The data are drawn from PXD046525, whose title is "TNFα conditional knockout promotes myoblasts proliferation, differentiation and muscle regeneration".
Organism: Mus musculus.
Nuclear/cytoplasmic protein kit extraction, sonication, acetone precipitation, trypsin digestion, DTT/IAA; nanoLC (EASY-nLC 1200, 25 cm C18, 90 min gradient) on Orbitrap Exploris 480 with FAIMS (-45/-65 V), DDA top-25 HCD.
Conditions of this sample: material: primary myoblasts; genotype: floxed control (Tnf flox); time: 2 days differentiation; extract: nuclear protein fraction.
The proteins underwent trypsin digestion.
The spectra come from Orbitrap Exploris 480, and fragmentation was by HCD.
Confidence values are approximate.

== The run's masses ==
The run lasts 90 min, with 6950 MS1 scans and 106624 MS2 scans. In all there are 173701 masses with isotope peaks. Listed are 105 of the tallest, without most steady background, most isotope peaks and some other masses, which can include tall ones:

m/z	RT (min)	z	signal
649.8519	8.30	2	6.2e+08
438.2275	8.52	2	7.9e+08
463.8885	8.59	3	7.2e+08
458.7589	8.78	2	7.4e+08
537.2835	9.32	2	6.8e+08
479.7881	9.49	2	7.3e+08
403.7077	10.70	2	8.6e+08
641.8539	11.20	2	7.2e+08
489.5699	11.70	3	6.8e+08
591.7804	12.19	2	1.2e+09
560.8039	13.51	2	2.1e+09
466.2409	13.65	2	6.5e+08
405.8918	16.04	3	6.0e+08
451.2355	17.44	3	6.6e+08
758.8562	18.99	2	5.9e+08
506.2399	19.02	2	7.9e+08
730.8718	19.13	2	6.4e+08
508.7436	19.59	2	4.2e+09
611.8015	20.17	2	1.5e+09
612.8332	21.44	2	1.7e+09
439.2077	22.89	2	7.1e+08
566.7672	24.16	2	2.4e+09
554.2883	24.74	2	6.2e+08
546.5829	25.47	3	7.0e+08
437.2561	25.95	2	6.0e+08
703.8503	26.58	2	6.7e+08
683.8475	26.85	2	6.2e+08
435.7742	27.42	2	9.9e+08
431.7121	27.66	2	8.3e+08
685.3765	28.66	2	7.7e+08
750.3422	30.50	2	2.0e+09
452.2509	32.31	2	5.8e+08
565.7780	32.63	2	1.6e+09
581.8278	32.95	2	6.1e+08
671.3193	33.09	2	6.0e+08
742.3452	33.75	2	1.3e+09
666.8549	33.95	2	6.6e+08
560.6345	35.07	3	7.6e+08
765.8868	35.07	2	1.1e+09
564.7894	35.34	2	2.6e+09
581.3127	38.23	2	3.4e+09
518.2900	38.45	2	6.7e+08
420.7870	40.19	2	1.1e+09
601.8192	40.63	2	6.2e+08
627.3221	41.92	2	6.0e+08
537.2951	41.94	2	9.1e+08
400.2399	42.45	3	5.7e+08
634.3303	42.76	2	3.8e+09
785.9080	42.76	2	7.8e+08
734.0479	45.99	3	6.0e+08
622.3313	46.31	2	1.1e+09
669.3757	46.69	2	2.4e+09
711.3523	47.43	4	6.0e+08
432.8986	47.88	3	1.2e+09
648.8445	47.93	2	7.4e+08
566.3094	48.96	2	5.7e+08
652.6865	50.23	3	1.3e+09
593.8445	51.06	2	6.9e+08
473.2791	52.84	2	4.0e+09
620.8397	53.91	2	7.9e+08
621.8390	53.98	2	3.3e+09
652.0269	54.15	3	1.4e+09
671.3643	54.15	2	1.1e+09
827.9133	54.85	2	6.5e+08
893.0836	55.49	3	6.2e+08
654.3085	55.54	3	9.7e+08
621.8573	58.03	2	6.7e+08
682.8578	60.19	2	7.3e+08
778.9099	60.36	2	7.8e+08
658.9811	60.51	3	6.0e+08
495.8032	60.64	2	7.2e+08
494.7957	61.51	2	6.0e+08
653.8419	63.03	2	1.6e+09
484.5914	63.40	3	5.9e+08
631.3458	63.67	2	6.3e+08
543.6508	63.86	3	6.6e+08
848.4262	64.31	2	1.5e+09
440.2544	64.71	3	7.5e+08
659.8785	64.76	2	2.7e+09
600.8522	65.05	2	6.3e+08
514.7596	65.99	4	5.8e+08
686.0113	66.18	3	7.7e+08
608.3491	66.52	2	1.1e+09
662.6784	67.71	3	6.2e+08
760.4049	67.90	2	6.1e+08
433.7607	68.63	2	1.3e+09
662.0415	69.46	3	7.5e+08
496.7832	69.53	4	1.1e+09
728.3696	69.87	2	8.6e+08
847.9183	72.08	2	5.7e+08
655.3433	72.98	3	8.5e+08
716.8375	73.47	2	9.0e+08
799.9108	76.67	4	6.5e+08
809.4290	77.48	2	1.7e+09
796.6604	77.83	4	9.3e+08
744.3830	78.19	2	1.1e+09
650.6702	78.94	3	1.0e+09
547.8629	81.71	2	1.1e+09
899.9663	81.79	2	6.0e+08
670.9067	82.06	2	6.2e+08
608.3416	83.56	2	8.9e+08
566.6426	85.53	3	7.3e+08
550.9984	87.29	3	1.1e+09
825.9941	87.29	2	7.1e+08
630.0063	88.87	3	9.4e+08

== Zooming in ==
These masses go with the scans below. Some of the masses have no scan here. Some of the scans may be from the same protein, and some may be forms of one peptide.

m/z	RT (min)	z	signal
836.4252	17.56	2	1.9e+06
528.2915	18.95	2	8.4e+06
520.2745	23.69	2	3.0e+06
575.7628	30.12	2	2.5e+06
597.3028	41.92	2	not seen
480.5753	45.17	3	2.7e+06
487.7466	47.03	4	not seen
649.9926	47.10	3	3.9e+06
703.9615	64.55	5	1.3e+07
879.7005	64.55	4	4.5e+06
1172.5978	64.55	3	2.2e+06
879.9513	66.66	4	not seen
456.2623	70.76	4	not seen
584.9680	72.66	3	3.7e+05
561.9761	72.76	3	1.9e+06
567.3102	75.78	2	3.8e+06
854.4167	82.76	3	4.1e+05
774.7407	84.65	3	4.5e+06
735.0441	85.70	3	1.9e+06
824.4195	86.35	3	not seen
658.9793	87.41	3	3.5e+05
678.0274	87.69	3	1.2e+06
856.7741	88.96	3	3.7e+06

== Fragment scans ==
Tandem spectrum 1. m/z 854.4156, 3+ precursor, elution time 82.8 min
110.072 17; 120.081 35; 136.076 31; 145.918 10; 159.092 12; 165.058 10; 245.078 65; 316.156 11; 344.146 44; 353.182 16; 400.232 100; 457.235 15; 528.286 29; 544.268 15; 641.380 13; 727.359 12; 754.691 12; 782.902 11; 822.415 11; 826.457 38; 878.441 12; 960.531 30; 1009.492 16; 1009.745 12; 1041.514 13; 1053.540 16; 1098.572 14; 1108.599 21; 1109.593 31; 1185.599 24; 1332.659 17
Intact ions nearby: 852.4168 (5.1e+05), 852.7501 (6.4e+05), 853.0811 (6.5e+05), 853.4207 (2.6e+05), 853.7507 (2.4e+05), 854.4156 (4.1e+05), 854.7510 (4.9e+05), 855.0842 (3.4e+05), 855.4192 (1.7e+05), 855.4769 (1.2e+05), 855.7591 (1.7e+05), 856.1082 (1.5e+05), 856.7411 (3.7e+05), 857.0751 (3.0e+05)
Likeliest peptide: DEVLSPSWDSLFSGSQGQLQPGAR (0.90)
Source protein: Collagen alpha-1(XVIII) chain (Col18a1, P39061)
Fragment matches: y4 (400.232), y5 +Q (528.286), y6 +L (641.380), y8 +GQ (826.457), y11 +GSQ (1098.572), y12 +S (1185.599), y13 +F (1332.659), y19²⁺ (1009.492), b2 +DE (245.078), b3 +V (344.146), b4 +L (457.235), b5 +S (544.268), a3 (316.156), immonium F (120.081), immonium W (159.092)

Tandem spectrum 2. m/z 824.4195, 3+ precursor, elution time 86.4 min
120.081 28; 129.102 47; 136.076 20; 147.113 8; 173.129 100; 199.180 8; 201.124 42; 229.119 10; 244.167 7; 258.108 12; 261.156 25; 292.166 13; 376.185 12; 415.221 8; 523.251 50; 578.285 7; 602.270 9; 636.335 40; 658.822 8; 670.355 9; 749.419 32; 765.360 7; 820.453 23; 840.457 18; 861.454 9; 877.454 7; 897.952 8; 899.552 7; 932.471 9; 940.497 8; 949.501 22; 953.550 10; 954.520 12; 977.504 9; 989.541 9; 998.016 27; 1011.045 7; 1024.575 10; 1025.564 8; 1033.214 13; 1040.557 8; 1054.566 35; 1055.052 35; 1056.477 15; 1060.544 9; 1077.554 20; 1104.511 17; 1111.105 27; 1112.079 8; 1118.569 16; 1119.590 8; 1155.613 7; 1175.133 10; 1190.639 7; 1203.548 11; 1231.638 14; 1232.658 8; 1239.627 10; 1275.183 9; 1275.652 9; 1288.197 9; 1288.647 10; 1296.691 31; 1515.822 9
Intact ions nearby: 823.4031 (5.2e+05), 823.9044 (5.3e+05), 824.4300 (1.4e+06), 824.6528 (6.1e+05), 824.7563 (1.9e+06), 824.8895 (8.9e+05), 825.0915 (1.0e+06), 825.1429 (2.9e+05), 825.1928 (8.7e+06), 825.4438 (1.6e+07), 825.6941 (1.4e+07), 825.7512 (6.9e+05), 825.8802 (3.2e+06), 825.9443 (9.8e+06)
Likeliest peptide: HAELANEYAGFLMALGLN(+0.98)GHLTK (0.80); alternatively something unlisted (0.20)
Source protein: Anaphase-promoting complex subunit 1 (Anapc1, P53995), if the peptide is right
Fragment matches: y1 +K (147.113), y6 (670.355), y8 +GL (840.457), y9 +L (953.550), y10 +A (1024.575), y11 +M (1155.613), b7 (765.360), b10 +YAG (1056.477), b11 +F (1203.548), b11²⁺ (602.270), b12²⁺ +L (658.822), y1-H2O (129.102), immonium F (120.081), immonium Y (136.076)

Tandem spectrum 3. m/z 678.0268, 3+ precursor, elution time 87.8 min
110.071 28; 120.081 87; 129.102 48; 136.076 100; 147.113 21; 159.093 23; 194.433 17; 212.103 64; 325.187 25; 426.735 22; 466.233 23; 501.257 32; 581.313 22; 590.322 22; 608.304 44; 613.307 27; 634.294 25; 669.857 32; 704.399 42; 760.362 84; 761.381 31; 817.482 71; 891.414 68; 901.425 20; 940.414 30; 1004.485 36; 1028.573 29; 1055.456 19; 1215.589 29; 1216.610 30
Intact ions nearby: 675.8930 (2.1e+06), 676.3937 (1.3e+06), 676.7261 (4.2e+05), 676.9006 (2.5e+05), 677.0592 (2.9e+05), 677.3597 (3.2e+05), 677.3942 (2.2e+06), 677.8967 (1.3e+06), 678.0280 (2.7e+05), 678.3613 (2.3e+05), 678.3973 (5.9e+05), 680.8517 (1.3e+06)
Likeliest peptide: KVFIDTIPNIMFFSTMK (0.99)
Source protein: Acetylcholine receptor subunit alpha (Chrna1, P04756)
Fragment matches: y1 +K (147.113), y4 +STM (466.233), y5 +F (613.307), y6 +F (760.362), y7 +M (891.414), y8 +I (1004.485), y10 +PN (1215.589), y10²⁺ (608.304), b6 (704.399), b7 +I (817.482), b9 +PN (1028.573), y1-H2O (129.102), internal PN (212.103), internal IPN (325.187), immonium F (120.081)

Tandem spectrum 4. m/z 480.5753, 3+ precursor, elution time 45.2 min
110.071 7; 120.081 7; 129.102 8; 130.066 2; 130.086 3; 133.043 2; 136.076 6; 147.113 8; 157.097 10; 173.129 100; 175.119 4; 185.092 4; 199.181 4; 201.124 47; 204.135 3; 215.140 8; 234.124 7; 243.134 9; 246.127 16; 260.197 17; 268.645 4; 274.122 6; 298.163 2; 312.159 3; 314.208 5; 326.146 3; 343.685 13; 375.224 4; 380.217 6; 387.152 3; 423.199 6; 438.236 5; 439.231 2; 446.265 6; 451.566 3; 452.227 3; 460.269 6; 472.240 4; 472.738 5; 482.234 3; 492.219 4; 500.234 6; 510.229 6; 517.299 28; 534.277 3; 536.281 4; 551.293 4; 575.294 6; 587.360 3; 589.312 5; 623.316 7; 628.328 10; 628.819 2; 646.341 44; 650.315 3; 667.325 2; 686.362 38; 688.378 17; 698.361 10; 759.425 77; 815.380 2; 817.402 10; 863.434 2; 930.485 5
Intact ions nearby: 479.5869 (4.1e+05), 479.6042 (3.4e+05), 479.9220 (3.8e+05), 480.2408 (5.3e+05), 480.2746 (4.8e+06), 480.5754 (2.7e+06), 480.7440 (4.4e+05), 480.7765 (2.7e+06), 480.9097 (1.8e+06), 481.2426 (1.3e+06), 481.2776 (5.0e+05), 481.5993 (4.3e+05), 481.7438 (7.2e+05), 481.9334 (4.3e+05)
Likeliest peptide: SPSTHIMPEWVR (0.99)
Source protein: Acetylcholine receptor subunit alpha (Chrna1, P04756)
Fragment matches: y1 +R (175.119), y3 +WV (460.269), y4 +E (589.312), y5 +P (686.362), y5²⁺ (343.685), y6 +M (817.402), y7 +I (930.485), y8²⁺ +H (534.277), y11³⁺ +PST (451.566), b2 +SP (185.092), b5 +STH (510.229), b6 +I (623.316), b6²⁺ (312.159), b5-H2O (492.219), a2 (157.097), a5 (482.234), internal STH (326.146), internal PSTH (423.199), internal STHI (439.231), internal PSTHI (536.281), internal PSTHIM (667.325), immonium H (110.071)

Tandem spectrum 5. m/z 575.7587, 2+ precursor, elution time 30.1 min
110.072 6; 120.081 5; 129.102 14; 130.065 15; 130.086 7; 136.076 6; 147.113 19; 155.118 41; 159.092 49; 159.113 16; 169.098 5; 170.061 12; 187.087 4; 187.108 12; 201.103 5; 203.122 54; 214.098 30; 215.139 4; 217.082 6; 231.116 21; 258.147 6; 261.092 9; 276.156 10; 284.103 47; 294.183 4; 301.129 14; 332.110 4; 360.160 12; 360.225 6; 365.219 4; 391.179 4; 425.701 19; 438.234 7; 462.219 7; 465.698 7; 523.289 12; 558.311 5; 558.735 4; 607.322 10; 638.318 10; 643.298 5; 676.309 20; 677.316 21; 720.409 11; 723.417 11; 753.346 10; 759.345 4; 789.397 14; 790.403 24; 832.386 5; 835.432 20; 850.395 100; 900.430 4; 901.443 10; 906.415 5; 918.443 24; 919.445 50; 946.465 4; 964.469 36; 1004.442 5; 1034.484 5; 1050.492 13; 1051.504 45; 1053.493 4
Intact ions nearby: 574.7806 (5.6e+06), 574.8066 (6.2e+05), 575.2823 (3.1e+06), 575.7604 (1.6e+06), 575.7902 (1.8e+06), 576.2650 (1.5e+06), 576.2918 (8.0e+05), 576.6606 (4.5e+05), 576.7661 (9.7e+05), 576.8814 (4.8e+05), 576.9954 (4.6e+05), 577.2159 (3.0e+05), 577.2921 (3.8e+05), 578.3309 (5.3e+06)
Likeliest peptide: WNPDDYGGVK (0.90)
Source protein: Acetylcholine receptor subunit alpha (Chrna1, P04756)
Fragment matches: y1 +K (147.113), y4 +GGV (360.225), y5 +Y (523.289), y6 +D (638.318), y7 +D (753.346), y8 +P (850.395), y8²⁺ (425.701), b2 +WN (301.129), y1-H2O (129.102), y1-NH3 (130.086), y8-H2O (832.386), b2-NH3 (284.103), immonium Y (136.076), immonium W (159.092)
Apparently also in the isolation window: VMEIVDADEK (2+, m/z 574.78): b2 (231.116), y2 (276.156), b3 (360.160), y4 (462.219), y7 (789.397), y8 (918.443)

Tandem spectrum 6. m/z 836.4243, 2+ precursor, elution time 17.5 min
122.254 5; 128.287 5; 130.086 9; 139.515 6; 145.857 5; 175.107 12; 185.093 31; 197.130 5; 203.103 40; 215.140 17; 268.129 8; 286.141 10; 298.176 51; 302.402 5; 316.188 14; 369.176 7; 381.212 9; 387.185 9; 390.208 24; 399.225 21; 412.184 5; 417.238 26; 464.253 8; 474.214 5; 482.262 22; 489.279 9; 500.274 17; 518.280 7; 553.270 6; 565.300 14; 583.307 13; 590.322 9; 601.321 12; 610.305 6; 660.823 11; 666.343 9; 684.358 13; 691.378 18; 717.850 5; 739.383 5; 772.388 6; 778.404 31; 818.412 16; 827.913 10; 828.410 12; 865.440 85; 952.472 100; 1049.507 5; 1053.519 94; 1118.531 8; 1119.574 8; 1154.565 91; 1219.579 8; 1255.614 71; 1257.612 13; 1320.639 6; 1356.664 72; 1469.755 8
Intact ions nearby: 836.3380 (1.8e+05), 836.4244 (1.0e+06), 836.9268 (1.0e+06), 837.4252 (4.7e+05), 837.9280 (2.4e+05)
Likeliest peptide: TTITTTTSSSTTVGSAR (0.99)
Source protein: Myeloid-associated differentiation marker (Myadm, O35682)
Fragment matches: y4 (390.208), y5 +V (489.279), y6 +T (590.322), y7 +T (691.378), y8 +S (778.404), y9 +S (865.440), y10 +S (952.472), y11 +T (1053.519), y12 +T (1154.565), y13 +T (1255.614), y14 +T (1356.664), y15 +I (1469.755), b2 +TT (203.103), b3 +I (316.188), b4 +T (417.238), b5 +T (518.280), b2-H2O (185.093), b3-H2O (298.176), b4-H2O (399.225), b5-H2O (500.274), b6-H2O (601.321), a2 (175.107), precursor-NH3²⁺ (827.913), internal TI-H2O (197.130), internal TI (215.140), precursor-NH3²⁺ isotope (828.410)

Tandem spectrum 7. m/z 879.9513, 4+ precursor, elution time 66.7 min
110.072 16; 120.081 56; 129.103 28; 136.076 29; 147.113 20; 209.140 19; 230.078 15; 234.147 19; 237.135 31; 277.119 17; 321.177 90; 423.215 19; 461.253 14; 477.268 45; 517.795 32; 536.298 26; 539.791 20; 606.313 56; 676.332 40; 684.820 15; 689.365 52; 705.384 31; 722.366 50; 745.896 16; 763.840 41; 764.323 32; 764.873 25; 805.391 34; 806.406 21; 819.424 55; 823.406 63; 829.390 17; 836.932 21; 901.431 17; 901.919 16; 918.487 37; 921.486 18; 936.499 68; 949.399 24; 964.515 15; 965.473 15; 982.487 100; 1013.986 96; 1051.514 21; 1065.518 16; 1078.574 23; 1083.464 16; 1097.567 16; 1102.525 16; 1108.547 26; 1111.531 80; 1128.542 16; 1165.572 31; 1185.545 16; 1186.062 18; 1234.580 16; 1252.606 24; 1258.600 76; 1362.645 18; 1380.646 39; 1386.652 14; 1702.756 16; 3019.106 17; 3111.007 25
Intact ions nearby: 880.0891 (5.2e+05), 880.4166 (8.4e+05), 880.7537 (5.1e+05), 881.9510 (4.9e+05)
Likeliest peptide: KPGYHAPVALLN(+0.98)DIPQSTEQYDPFAEHRPPK (0.75); alternatively KPGYHAPVALLNDIPQSTEQYDPFAEHRPPK selected as M+1 (0.05); alternatively something unlisted (0.20)
Source protein: Splicing factor 3B subunit 1 (Sf3b1, Q99NB9), if the peptide is right
Fragment matches under the best match: y1 +K (147.113), y9 (1078.574), y9²⁺ (539.791), y15²⁺ (901.431), y16²⁺ +Q (965.473), y17²⁺ +P (1013.986), y17³⁺ (676.332), y20²⁺ +N(+0.98)DI (1185.545), b9 (921.486), b9²⁺ (461.253), b10²⁺ +L (517.795), b13²⁺ +LN(+0.98)D (689.365), b14²⁺ +I (745.896), y1-H2O (129.103), y8-NH3 (964.515), immonium H (110.072), immonium F (120.081), immonium Y (136.076)

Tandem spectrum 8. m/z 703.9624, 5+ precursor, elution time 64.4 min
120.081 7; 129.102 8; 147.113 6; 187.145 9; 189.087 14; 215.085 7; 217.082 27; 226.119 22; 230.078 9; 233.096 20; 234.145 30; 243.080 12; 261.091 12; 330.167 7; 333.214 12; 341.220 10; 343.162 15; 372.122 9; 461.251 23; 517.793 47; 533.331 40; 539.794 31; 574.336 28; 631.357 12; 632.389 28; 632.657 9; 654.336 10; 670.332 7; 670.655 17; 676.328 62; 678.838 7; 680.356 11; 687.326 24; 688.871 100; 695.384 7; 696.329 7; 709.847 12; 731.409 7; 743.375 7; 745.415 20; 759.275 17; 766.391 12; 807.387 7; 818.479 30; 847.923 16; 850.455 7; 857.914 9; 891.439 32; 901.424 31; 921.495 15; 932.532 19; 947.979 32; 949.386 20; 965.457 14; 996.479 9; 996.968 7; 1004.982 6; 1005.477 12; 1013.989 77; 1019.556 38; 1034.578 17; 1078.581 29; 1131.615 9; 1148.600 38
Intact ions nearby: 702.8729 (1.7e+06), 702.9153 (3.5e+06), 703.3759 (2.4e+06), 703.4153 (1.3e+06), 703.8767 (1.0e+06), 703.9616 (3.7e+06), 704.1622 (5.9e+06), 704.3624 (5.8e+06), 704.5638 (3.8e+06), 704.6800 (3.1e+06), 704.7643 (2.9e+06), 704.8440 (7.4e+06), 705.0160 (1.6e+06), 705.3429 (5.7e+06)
Likeliest peptide: KPGYHAPVALLNDIPQSTEQYDPFAEHRPPK (0.99)
Source protein: Splicing factor 3B subunit 1 (Sf3b1, Q99NB9)
Fragment matches: y1 +K (147.113), y3 +PP (341.220), y9 (1078.581), y9²⁺ (539.794), y11²⁺ +YD (678.838), y13²⁺ +EQ (807.387), y14²⁺ +T (857.914), y15²⁺ +S (901.424), y16²⁺ +Q (965.457), y17²⁺ +P (1013.989), y17³⁺ (676.328), b6 (654.336), b8 +PV (850.455), b9 +A (921.495), b9²⁺ (461.251), b10 +L (1034.578), b10²⁺ (517.793), b11²⁺ +L (574.336), b12²⁺ +N (631.357), b13²⁺ +D (688.871), b14²⁺ +I (745.415), y1-H2O (129.102), y11-NH3²⁺ (670.332), y17-H2O²⁺ (1004.982), y17-NH3²⁺ (1005.477), b13-NH3²⁺ (680.356), internal ST (189.087), internal PQ (226.119), internal ND (230.078), internal LND (343.162), immonium F (120.081)

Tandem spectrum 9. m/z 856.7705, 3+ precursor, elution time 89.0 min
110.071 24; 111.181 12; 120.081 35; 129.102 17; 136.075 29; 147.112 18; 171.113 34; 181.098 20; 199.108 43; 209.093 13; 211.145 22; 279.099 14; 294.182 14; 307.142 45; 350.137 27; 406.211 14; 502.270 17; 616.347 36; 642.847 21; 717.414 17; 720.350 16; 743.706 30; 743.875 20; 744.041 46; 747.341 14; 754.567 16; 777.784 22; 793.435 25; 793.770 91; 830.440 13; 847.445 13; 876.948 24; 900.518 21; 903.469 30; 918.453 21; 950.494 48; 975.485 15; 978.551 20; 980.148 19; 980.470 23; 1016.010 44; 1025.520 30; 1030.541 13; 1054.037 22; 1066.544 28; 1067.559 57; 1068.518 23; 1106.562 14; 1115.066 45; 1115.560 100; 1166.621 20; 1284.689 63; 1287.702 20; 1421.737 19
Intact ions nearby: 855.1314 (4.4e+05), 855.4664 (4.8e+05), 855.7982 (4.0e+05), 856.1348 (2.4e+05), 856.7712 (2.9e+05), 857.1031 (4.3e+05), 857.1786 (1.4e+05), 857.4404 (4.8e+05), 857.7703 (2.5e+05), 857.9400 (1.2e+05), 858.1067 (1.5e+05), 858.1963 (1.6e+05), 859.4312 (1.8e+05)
Likeliest peptide: EPLPTMFSMLHPLDEITPLVC(+57.02)K (0.99)
Source protein: Anaphase-promoting complex subunit 1 (Anapc1, P53995)
Fragment matches: y1 +K (147.112), y2 +C(+57.02) (307.142), y3 +V (406.211), y5 +PL (616.347), y11 (1284.689), y11²⁺ (642.847), y12 +H (1421.737), y15²⁺ +SML (876.948), y16²⁺ +F (950.494), y17²⁺ +M (1016.010), y18²⁺ +T (1066.544), y19²⁺ +P (1115.066), y19³⁺ (743.706), b18²⁺ (1025.520), y1-H2O (129.102), y4-NH3 (502.270), y19-NH3²⁺ (1106.562), b2-H2O (209.093), a2 (199.108), immonium H (110.071), immonium F (120.081), y19³⁺ isotope (744.041), y19²⁺ isotope (1115.560)

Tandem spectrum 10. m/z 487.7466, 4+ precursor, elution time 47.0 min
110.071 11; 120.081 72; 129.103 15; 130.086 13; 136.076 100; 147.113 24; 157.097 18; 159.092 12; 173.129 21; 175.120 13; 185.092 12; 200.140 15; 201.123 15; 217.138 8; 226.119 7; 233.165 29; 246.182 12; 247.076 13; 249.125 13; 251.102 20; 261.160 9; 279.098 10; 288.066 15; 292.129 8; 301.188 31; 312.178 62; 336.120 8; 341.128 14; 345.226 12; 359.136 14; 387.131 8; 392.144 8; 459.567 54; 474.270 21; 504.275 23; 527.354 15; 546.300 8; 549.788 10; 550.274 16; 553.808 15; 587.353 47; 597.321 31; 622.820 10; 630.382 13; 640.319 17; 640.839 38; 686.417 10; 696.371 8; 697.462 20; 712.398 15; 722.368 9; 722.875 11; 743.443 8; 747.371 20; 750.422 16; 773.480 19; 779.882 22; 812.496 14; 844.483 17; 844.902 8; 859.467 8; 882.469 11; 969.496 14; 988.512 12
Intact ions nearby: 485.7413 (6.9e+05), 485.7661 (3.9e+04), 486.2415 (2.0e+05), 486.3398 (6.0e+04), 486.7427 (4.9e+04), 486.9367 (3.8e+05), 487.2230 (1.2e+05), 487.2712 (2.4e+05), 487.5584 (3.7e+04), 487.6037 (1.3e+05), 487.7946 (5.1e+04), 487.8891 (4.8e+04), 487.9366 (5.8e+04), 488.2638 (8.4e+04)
Likeliest peptide: LFEDYSSVVRPVEDHR (0.99)
Source protein: Acetylcholine receptor subunit alpha (Chrna1, P04756)
Fragment matches: y1 +R (175.120), y2 +H (312.178), y8²⁺ (504.275), y9²⁺ +V (553.808), y10²⁺ +S (597.321), y11²⁺ +S (640.839), y12²⁺ +Y (722.368), y13²⁺ +D (779.882), b2 +LF (261.160), a2 (233.165), internal FED (392.144), immonium H (110.071), immonium F (120.081), immonium Y (136.076), y12²⁺ isotope (722.875)
Apparently also in the isolation window: YDGIILPGK (2+, m/z 488.28): y1 (147.113), b2 (279.098), y3 (301.188), b3 (336.120), y5 (527.354), y7 (697.462)

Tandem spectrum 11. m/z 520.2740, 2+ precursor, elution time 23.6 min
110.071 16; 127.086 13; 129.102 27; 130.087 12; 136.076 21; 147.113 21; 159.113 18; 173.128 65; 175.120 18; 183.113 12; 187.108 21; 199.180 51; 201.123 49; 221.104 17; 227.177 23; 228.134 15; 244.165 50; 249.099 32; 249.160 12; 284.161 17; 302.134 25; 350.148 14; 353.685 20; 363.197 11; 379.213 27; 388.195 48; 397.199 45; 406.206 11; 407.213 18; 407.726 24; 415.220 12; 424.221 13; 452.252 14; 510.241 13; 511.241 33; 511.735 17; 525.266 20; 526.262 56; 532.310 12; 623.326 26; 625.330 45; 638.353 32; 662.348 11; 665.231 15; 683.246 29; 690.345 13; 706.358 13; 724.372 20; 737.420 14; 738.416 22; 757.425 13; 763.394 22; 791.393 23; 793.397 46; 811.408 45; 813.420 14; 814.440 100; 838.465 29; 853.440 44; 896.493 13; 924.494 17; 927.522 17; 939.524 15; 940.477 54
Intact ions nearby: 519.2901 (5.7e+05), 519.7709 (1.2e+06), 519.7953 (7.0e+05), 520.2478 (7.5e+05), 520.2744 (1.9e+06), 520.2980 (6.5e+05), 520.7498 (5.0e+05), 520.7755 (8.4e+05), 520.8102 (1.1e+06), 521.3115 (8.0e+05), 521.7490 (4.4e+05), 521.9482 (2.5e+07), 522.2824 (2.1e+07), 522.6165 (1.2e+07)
Likeliest peptide: VSDLVYSTR (0.99)
Source protein: Myeloid-associated differentiation marker (Myadm, O35682)
Fragment matches: y1 +R (175.120), y3 +ST (363.197), y4 +Y (526.262), y5 +V (625.330), y6 +L (738.416), y7 +D (853.440), y8 +S (940.477), b2 +VS (187.108), b3 +D (302.134), b4 +L (415.220), a2 (159.113), immonium Y (136.076)

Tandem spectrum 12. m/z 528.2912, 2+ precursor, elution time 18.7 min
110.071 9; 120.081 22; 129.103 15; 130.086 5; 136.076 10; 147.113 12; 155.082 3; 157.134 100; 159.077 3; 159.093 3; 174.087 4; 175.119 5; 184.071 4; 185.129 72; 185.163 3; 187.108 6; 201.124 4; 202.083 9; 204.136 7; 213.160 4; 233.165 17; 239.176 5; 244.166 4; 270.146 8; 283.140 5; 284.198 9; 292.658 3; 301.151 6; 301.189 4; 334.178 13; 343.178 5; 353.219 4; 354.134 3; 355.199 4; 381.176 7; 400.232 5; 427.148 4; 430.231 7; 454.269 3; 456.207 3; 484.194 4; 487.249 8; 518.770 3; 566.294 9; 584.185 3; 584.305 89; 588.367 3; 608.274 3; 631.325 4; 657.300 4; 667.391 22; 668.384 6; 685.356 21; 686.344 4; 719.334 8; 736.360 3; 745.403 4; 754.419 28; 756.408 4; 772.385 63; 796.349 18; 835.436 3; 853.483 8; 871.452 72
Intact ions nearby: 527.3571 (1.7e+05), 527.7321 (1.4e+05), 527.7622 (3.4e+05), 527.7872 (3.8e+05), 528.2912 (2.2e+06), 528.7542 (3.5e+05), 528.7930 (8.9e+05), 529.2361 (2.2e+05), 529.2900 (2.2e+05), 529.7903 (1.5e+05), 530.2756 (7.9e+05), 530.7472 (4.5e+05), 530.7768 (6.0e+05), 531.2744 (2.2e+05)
Likeliest peptide: AIVSTPGPEGK (0.99)
Source protein: Collagen alpha-1(XVIII) chain (Col18a1, P39061)
Fragment matches: y1 +K (147.113), y2 +G (204.136), y4 +PE (430.231), y5 +G (487.249), y6 +P (584.305), y6²⁺ (292.658), y7 +T (685.356), y7²⁺ (343.178), y8 +S (772.385), y9 +V (871.452), b2 +AI (185.129), b3 +V (284.198), y1-H2O (129.103), y1-NH3 (130.086), y2-NH3 (187.108), y6-H2O (566.294), y7-H2O²⁺ (334.178), b4-H2O (353.219), b5-H2O (454.269), a2 (157.134), internal PG (155.082), internal IV (213.160), internal PGPE (381.176)

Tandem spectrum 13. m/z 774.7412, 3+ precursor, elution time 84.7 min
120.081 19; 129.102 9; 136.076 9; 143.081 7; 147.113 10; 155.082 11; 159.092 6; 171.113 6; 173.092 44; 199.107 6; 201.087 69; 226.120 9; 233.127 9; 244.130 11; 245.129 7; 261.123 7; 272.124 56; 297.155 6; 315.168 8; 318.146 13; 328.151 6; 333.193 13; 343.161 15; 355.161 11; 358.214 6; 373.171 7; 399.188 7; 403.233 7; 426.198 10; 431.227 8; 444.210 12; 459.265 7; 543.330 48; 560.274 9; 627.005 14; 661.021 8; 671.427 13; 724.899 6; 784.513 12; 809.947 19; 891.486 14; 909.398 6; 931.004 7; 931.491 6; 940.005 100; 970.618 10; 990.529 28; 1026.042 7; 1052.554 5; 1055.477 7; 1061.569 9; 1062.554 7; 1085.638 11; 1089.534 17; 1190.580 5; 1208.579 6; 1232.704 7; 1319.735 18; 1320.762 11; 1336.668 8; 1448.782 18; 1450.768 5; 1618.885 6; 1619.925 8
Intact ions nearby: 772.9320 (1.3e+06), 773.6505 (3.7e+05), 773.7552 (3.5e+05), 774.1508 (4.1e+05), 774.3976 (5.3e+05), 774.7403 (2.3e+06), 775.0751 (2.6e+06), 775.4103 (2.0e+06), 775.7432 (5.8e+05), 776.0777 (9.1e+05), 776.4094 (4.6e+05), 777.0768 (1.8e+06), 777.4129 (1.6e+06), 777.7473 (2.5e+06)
Likeliest peptide: AEAATPYGIESFDSVLKPLWK (0.99)
Source protein: Splicing factor 3B subunit 1 (Sf3b1, Q99NB9)
Fragment matches: y1 +K (147.113), y2 +W (333.193), y4 +PL (543.330), y5 +K (671.427), y6 +L (784.513), y8 +SV (970.618), y9 +D (1085.638), y10 +F (1232.704), y11 +S (1319.735), y12 +E (1448.782), y12²⁺ (724.899), y14 +GI (1618.885), y14²⁺ (809.947), y15²⁺ +Y (891.486), y16²⁺ +P (940.005), y17²⁺ +T (990.529), y18²⁺ +A (1026.042), y19²⁺ +A (1061.569), b2 +AE (201.087), b3 +A (272.124), b4 +A (343.161), b5 +T (444.210), y1-H2O (129.102), y16-H2O²⁺ (931.004), y16-NH3²⁺ (931.491), y19-H2O²⁺ (1052.554), b5-H2O (426.198), a2 (173.092), a3 (244.130), a4 (315.168), internal AA (143.081), internal GI (171.113), internal TP (199.107), internal PY-CO (233.127), internal PY (261.123), internal PYG (318.146), internal EAAT (373.171), internal PYGI (431.227), internal PYGIE (560.274), immonium F (120.081), immonium Y (136.076), immonium W (159.092)

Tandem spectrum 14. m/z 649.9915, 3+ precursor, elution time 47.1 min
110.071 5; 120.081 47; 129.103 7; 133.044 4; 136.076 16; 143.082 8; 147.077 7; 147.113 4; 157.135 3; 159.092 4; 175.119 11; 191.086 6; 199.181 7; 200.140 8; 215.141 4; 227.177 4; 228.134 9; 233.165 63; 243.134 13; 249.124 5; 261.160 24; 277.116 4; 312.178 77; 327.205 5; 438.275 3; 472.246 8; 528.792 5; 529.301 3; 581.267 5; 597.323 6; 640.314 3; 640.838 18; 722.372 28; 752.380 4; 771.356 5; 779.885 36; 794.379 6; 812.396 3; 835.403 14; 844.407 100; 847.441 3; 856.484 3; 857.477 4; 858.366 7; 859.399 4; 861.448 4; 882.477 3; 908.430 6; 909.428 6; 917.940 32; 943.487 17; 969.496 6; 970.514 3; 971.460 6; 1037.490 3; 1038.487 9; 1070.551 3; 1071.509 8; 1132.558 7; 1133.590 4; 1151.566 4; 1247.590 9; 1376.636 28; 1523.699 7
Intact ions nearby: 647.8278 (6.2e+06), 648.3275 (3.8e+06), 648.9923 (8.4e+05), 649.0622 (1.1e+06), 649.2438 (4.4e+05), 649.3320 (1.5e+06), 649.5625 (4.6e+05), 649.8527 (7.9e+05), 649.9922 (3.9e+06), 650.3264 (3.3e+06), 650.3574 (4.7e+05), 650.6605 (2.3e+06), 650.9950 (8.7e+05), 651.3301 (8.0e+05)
Same neutral mass as scan 10, at another charge and at about the same time. Recurring here: scan 10's b2, y1, y2, y10²⁺, y11²⁺, y12²⁺ and y13²⁺.
Likeliest peptide: LFEDYSSVVRPVEDHR (0.99)
Source protein: Acetylcholine receptor subunit alpha (Chrna1, P04756)
Fragment matches: y1 +R (175.119), y2 +H (312.178), y10²⁺ (597.323), y11²⁺ +S (640.838), y12²⁺ +Y (722.372), y13²⁺ +D (779.885), y14²⁺ +E (844.407), y15²⁺ +F (917.940), b2 +LF (261.160), y14-H2O²⁺ (835.403), y15-NH3²⁺ (909.428), a2 (233.165), internal FE-CO (249.124), internal FE (277.116), immonium H (110.071), immonium F (120.081), immonium Y (136.076)

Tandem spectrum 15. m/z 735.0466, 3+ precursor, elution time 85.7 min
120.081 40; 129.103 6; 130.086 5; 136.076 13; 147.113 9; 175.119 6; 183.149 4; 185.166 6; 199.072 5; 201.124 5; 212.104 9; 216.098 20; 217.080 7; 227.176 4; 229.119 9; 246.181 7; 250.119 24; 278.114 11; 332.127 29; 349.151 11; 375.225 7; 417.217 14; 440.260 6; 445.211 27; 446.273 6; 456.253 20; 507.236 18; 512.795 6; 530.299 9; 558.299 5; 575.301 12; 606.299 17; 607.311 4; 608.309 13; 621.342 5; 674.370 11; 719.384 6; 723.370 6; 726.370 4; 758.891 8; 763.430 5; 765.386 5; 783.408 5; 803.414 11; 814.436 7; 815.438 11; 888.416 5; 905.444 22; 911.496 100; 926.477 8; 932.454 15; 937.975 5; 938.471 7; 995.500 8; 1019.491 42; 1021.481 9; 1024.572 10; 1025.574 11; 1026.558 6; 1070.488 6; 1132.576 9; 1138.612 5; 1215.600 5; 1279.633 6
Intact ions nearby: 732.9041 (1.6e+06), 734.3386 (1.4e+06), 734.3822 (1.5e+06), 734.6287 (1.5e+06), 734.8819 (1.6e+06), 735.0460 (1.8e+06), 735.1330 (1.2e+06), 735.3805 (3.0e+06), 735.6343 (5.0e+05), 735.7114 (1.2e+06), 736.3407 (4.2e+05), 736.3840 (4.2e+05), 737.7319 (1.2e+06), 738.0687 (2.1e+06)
Likeliest peptide: SQLNMLAC(+57.02)FLVYHSVPAPR (0.99)
Source protein: Anaphase-promoting complex subunit 1 (Anapc1, P53995)
Fragment matches: y1 +R (175.119), y4 +PAP (440.260), y7 +HSV (763.430), y8 +Y (926.477), y12²⁺ (723.370), y13²⁺ +A (758.891), y14²⁺ +L (815.438), y16²⁺ +NM (937.975), b2 +SQ (216.098), b2-NH3 (199.072), immonium F (120.081), immonium Y (136.076), y16²⁺ isotope (938.471)
Apparently also in the isolation window: NYASASLSEFLSEEVEAEVK (3+, m/z 734.69): y1 (147.113), y2 (246.181), b2 (278.114), b3 (349.151), y3 (375.225), y5 (575.301), y6 (674.370), y7 (803.414), y8 (932.454), y9 (1019.491), b10 (1070.488), y10 (1132.576)

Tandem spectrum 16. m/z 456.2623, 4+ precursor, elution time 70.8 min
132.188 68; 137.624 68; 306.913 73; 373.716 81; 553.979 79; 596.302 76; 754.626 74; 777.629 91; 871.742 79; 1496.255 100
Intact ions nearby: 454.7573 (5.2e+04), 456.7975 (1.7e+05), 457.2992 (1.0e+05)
Likeliest peptide: unidentified

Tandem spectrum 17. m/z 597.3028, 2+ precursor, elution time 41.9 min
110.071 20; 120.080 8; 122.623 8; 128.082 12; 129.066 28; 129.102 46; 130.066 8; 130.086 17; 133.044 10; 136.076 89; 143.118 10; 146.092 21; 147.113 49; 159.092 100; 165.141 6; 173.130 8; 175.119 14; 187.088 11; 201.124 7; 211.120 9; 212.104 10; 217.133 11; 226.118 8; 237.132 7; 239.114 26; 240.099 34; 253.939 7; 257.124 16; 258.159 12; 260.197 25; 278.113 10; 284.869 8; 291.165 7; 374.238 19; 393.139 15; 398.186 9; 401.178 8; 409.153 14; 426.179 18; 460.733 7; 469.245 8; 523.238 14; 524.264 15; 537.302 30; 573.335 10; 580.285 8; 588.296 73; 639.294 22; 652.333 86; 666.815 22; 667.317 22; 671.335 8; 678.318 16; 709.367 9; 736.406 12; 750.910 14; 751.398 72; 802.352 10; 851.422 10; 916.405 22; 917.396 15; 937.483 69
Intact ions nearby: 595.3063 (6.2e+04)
Likeliest peptide: QQWVDYNLK (0.99)
Source protein: Acetylcholine receptor subunit alpha (Chrna1, P04756)
Fragment matches: y1 +K (147.113), y2 +L (260.197), y3 +N (374.238), y4 +Y (537.302), y5 +D (652.333), y6 +V (751.398), y7 +W (937.483), y7²⁺ (469.245), b2 +QQ (257.124), y1-H2O (129.102), y1-NH3 (130.086), y7-NH3²⁺ (460.733), b2-H2O (239.114), b2-NH3 (240.099), b3-NH3 (426.179), b4-H2O (524.264), b5-H2O (639.294), b6-H2O (802.352), b7-H2O (916.405), precursor-H2O²⁺ (588.296), internal YN (278.113), internal DYN (393.139), immonium Y (136.076), immonium W (159.092)

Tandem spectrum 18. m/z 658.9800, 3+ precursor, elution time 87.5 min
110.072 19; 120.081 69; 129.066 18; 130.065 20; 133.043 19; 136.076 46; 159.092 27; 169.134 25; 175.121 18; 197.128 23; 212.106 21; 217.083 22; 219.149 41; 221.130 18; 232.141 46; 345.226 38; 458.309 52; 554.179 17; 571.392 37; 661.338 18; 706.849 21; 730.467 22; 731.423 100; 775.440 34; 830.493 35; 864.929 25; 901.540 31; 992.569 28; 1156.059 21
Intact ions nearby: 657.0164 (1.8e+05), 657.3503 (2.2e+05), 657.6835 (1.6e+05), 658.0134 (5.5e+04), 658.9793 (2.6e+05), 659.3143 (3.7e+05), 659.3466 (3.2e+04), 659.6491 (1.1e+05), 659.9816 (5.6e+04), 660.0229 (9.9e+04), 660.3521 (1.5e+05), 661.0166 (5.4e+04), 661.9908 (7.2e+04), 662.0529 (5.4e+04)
Likeliest peptide: EQPDSDWSEAVC(+57.02)LLIGR (0.99)
Source protein: Anaphase-promoting complex subunit 1 (Anapc1, P53995)
Fragment matches: y1 +R (175.121), y2 +G (232.141), y3 +I (345.226), y4 +L (458.309), y5 +L (571.392), y6 +C(+57.02) (731.423), y7 +V (830.493), y8 +A (901.540), internal SE (217.083), immonium C(cam) (133.043), immonium W (159.092)

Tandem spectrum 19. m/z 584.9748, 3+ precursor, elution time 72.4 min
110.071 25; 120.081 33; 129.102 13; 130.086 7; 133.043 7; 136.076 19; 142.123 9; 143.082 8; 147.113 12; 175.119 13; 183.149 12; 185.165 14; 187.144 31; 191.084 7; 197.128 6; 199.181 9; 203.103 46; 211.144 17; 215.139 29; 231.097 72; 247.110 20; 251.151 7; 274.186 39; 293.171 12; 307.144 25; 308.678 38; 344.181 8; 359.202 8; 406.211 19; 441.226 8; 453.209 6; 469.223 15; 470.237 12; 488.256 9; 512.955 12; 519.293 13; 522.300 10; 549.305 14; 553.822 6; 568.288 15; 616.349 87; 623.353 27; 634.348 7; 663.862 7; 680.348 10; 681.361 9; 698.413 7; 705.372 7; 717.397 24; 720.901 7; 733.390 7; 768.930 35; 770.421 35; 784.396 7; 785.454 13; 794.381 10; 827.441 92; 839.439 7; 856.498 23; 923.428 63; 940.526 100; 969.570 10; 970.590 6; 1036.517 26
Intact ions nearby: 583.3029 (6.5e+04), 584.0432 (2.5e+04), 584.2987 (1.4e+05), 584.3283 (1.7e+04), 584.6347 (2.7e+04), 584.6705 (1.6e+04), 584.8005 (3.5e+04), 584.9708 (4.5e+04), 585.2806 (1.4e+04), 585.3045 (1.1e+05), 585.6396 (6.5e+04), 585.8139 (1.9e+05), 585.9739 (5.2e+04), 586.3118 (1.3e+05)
Against scan 9, this peptide measures about 815.39 Da lighter. Shared peaks include that scan's y1, y2, y3 and y5.
Likeliest peptide: SMLHPLDEITPLVC(+57.02)K (0.99)
Source protein: Anaphase-promoting complex subunit 1 (Anapc1, P53995)
Fragment matches: y1 +K (147.113), y2 +C(+57.02) (307.144), y3 +V (406.211), y4 +L (519.293), y5 +P (616.349), y5²⁺ (308.678), y6 +T (717.397), y6²⁺ (359.202), b4 (469.223), b7 +PLD (794.381), b8 +E (923.428), b9 +I (1036.517), y1-H2O (129.102), y1-NH3 (130.086), b8-H2O²⁺ (453.209), a2 (191.084), a4 (441.226), internal EIT (344.181), immonium H (110.071), immonium C(cam) (133.043)

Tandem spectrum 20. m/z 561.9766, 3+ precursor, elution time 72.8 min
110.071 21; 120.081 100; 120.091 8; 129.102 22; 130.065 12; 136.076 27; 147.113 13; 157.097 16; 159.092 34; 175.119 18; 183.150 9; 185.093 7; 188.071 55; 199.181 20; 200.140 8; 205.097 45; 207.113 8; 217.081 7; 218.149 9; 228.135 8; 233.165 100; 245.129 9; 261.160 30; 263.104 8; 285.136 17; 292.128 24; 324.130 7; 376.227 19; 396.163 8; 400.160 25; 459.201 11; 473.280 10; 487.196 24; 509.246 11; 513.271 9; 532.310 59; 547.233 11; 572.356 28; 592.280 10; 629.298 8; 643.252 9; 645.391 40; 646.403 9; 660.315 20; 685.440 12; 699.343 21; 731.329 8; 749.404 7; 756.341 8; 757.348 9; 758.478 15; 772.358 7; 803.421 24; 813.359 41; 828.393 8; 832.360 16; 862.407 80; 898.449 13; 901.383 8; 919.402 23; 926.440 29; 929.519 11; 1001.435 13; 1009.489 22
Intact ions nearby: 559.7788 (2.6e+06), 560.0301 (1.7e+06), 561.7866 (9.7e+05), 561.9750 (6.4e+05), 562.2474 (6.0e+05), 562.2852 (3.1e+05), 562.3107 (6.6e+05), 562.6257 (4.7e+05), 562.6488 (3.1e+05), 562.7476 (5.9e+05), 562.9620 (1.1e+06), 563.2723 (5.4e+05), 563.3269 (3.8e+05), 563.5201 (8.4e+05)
Likeliest peptide: GHEMTSIGLLLGVSAAK (0.99)
Source protein: Anaphase-promoting complex subunit 1 (Anapc1, P53995)
Fragment matches: y1 +K (147.113), y2 +A (218.149), y6 (532.310), y7 +L (645.391), y8 +L (758.478), b3 +GHE (324.130), b6 +MTS (643.252), b7 +I (756.341), b8 +G (813.359), b9 +L (926.440), y1-H2O (129.102), y2-H2O (200.140), a9 (898.449), immonium H (110.071)

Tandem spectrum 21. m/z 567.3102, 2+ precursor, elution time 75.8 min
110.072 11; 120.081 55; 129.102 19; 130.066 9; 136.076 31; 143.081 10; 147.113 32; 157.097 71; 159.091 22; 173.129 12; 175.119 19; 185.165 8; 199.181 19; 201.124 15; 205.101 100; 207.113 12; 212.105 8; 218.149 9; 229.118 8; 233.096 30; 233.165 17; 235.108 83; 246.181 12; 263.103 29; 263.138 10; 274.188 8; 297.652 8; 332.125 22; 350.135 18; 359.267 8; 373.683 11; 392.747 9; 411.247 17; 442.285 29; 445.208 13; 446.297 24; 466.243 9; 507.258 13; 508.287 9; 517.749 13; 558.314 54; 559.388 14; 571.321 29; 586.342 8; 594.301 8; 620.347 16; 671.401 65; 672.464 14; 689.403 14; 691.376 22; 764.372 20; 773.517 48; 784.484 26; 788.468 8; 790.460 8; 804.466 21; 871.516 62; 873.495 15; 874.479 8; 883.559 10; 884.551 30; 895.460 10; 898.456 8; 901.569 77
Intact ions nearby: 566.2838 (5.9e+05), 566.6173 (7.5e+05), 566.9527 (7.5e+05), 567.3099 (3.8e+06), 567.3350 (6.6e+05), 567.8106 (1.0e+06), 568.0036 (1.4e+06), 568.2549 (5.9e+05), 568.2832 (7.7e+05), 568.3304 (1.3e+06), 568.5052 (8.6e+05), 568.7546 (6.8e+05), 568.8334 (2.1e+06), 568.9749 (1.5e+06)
Likeliest peptide: DFSLLFHVR (0.99)
Source protein: Collagen alpha-1(XVIII) chain (Col18a1, P39061)
Fragment matches: y1 +R (175.119), y2 +V (274.188), y3 +H (411.247), y4 +F (558.314), y5 +L (671.401), y6 +L (784.484), y6²⁺ (392.747), y7 +S (871.516), b2 +DF (263.103), b3 +S (350.135), b3-H2O (332.125), b4-H2O (445.208), a2 (235.108), immonium H (110.072), immonium F (120.081)

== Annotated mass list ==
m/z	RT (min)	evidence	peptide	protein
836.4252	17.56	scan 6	TTITTTTSSSTTVGSAR	Myadm
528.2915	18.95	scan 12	AIVSTPGPEGK	Col18a1
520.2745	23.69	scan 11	VSDLVYSTR	Myadm
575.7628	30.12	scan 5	WNPDDYGGVK	Chrna1
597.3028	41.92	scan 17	QQWVDYNLK	Chrna1
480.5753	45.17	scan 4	SPSTHIMPEWVR	Chrna1
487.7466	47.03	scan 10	LFEDYSSVVRPVEDHR	Chrna1
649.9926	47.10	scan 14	LFEDYSSVVRPVEDHR	Chrna1
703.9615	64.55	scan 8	KPGYHAPVALLNDIPQSTEQYDPFAEHRPPK	Sf3b1
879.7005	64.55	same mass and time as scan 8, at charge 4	KPGYHAPVALLNDIPQSTEQYDPFAEHRPPK	Sf3b1
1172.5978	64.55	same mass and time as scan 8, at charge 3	KPGYHAPVALLNDIPQSTEQYDPFAEHRPPK	Sf3b1
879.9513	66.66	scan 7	KPGYHAPVALLN(+0.98)DIPQSTEQYDPFAEHRPPK (uncertain)	Sf3b1, if the peptide is right
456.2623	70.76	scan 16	not assigned	-
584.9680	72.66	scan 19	SMLHPLDEITPLVC(+57.02)K	Anapc1
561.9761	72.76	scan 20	GHEMTSIGLLLGVSAAK	Anapc1
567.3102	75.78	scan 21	DFSLLFHVR	Col18a1
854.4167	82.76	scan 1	DEVLSPSWDSLFSGSQGQLQPGAR	Col18a1
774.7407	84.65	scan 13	AEAATPYGIESFDSVLKPLWK	Sf3b1
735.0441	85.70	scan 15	SQLNMLAC(+57.02)FLVYHSVPAPR	Anapc1
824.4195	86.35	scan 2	HAELANEYAGFLMALGLN(+0.98)GHLTK (uncertain)	Anapc1, if the peptide is right
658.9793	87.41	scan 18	EQPDSDWSEAVC(+57.02)LLIGR	Anapc1
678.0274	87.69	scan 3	KVFIDTIPNIMFFSTMK	Chrna1
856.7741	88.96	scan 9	EPLPTMFSMLHPLDEITPLVC(+57.02)K	Anapc1

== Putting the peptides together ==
- Scans 1, 12 and 21: 3 peptides of Collagen alpha-1(XVIII) chain (Col18a1, P39061). These scans cover residues 542-550, 1157-1167 and 1666-1689 of its 1774 residues.
- Scans 3, 4, 5, 10, 14 and 17: 5 peptides of Acetylcholine receptor subunit alpha (Chrna1, P04756). These scans cover residues 31-46, 78-96 and 322-350 of its 457 residues.
- Scans 6 and 11: 2 peptides of Myeloid-associated differentiation marker (Myadm, O35682). These scans cover residues 8-24 and 306-314 of its 320 residues.
- Scans 8 and 13: 2 peptides of Splicing factor 3B subunit 1 (Sf3b1, Q99NB9). These scans cover residues 81-111 and 713-733 of its 1304 residues. Scan 7 may belong here too.
- Scans 9, 15, 18, 19 and 20: 5 peptides of Anaphase-promoting complex subunit 1 (Anapc1, P53995). These scans cover residues 205-226, 964-980, 1200-1216 and 1880-1898 of its 1944 residues. Scan 2 may belong here too.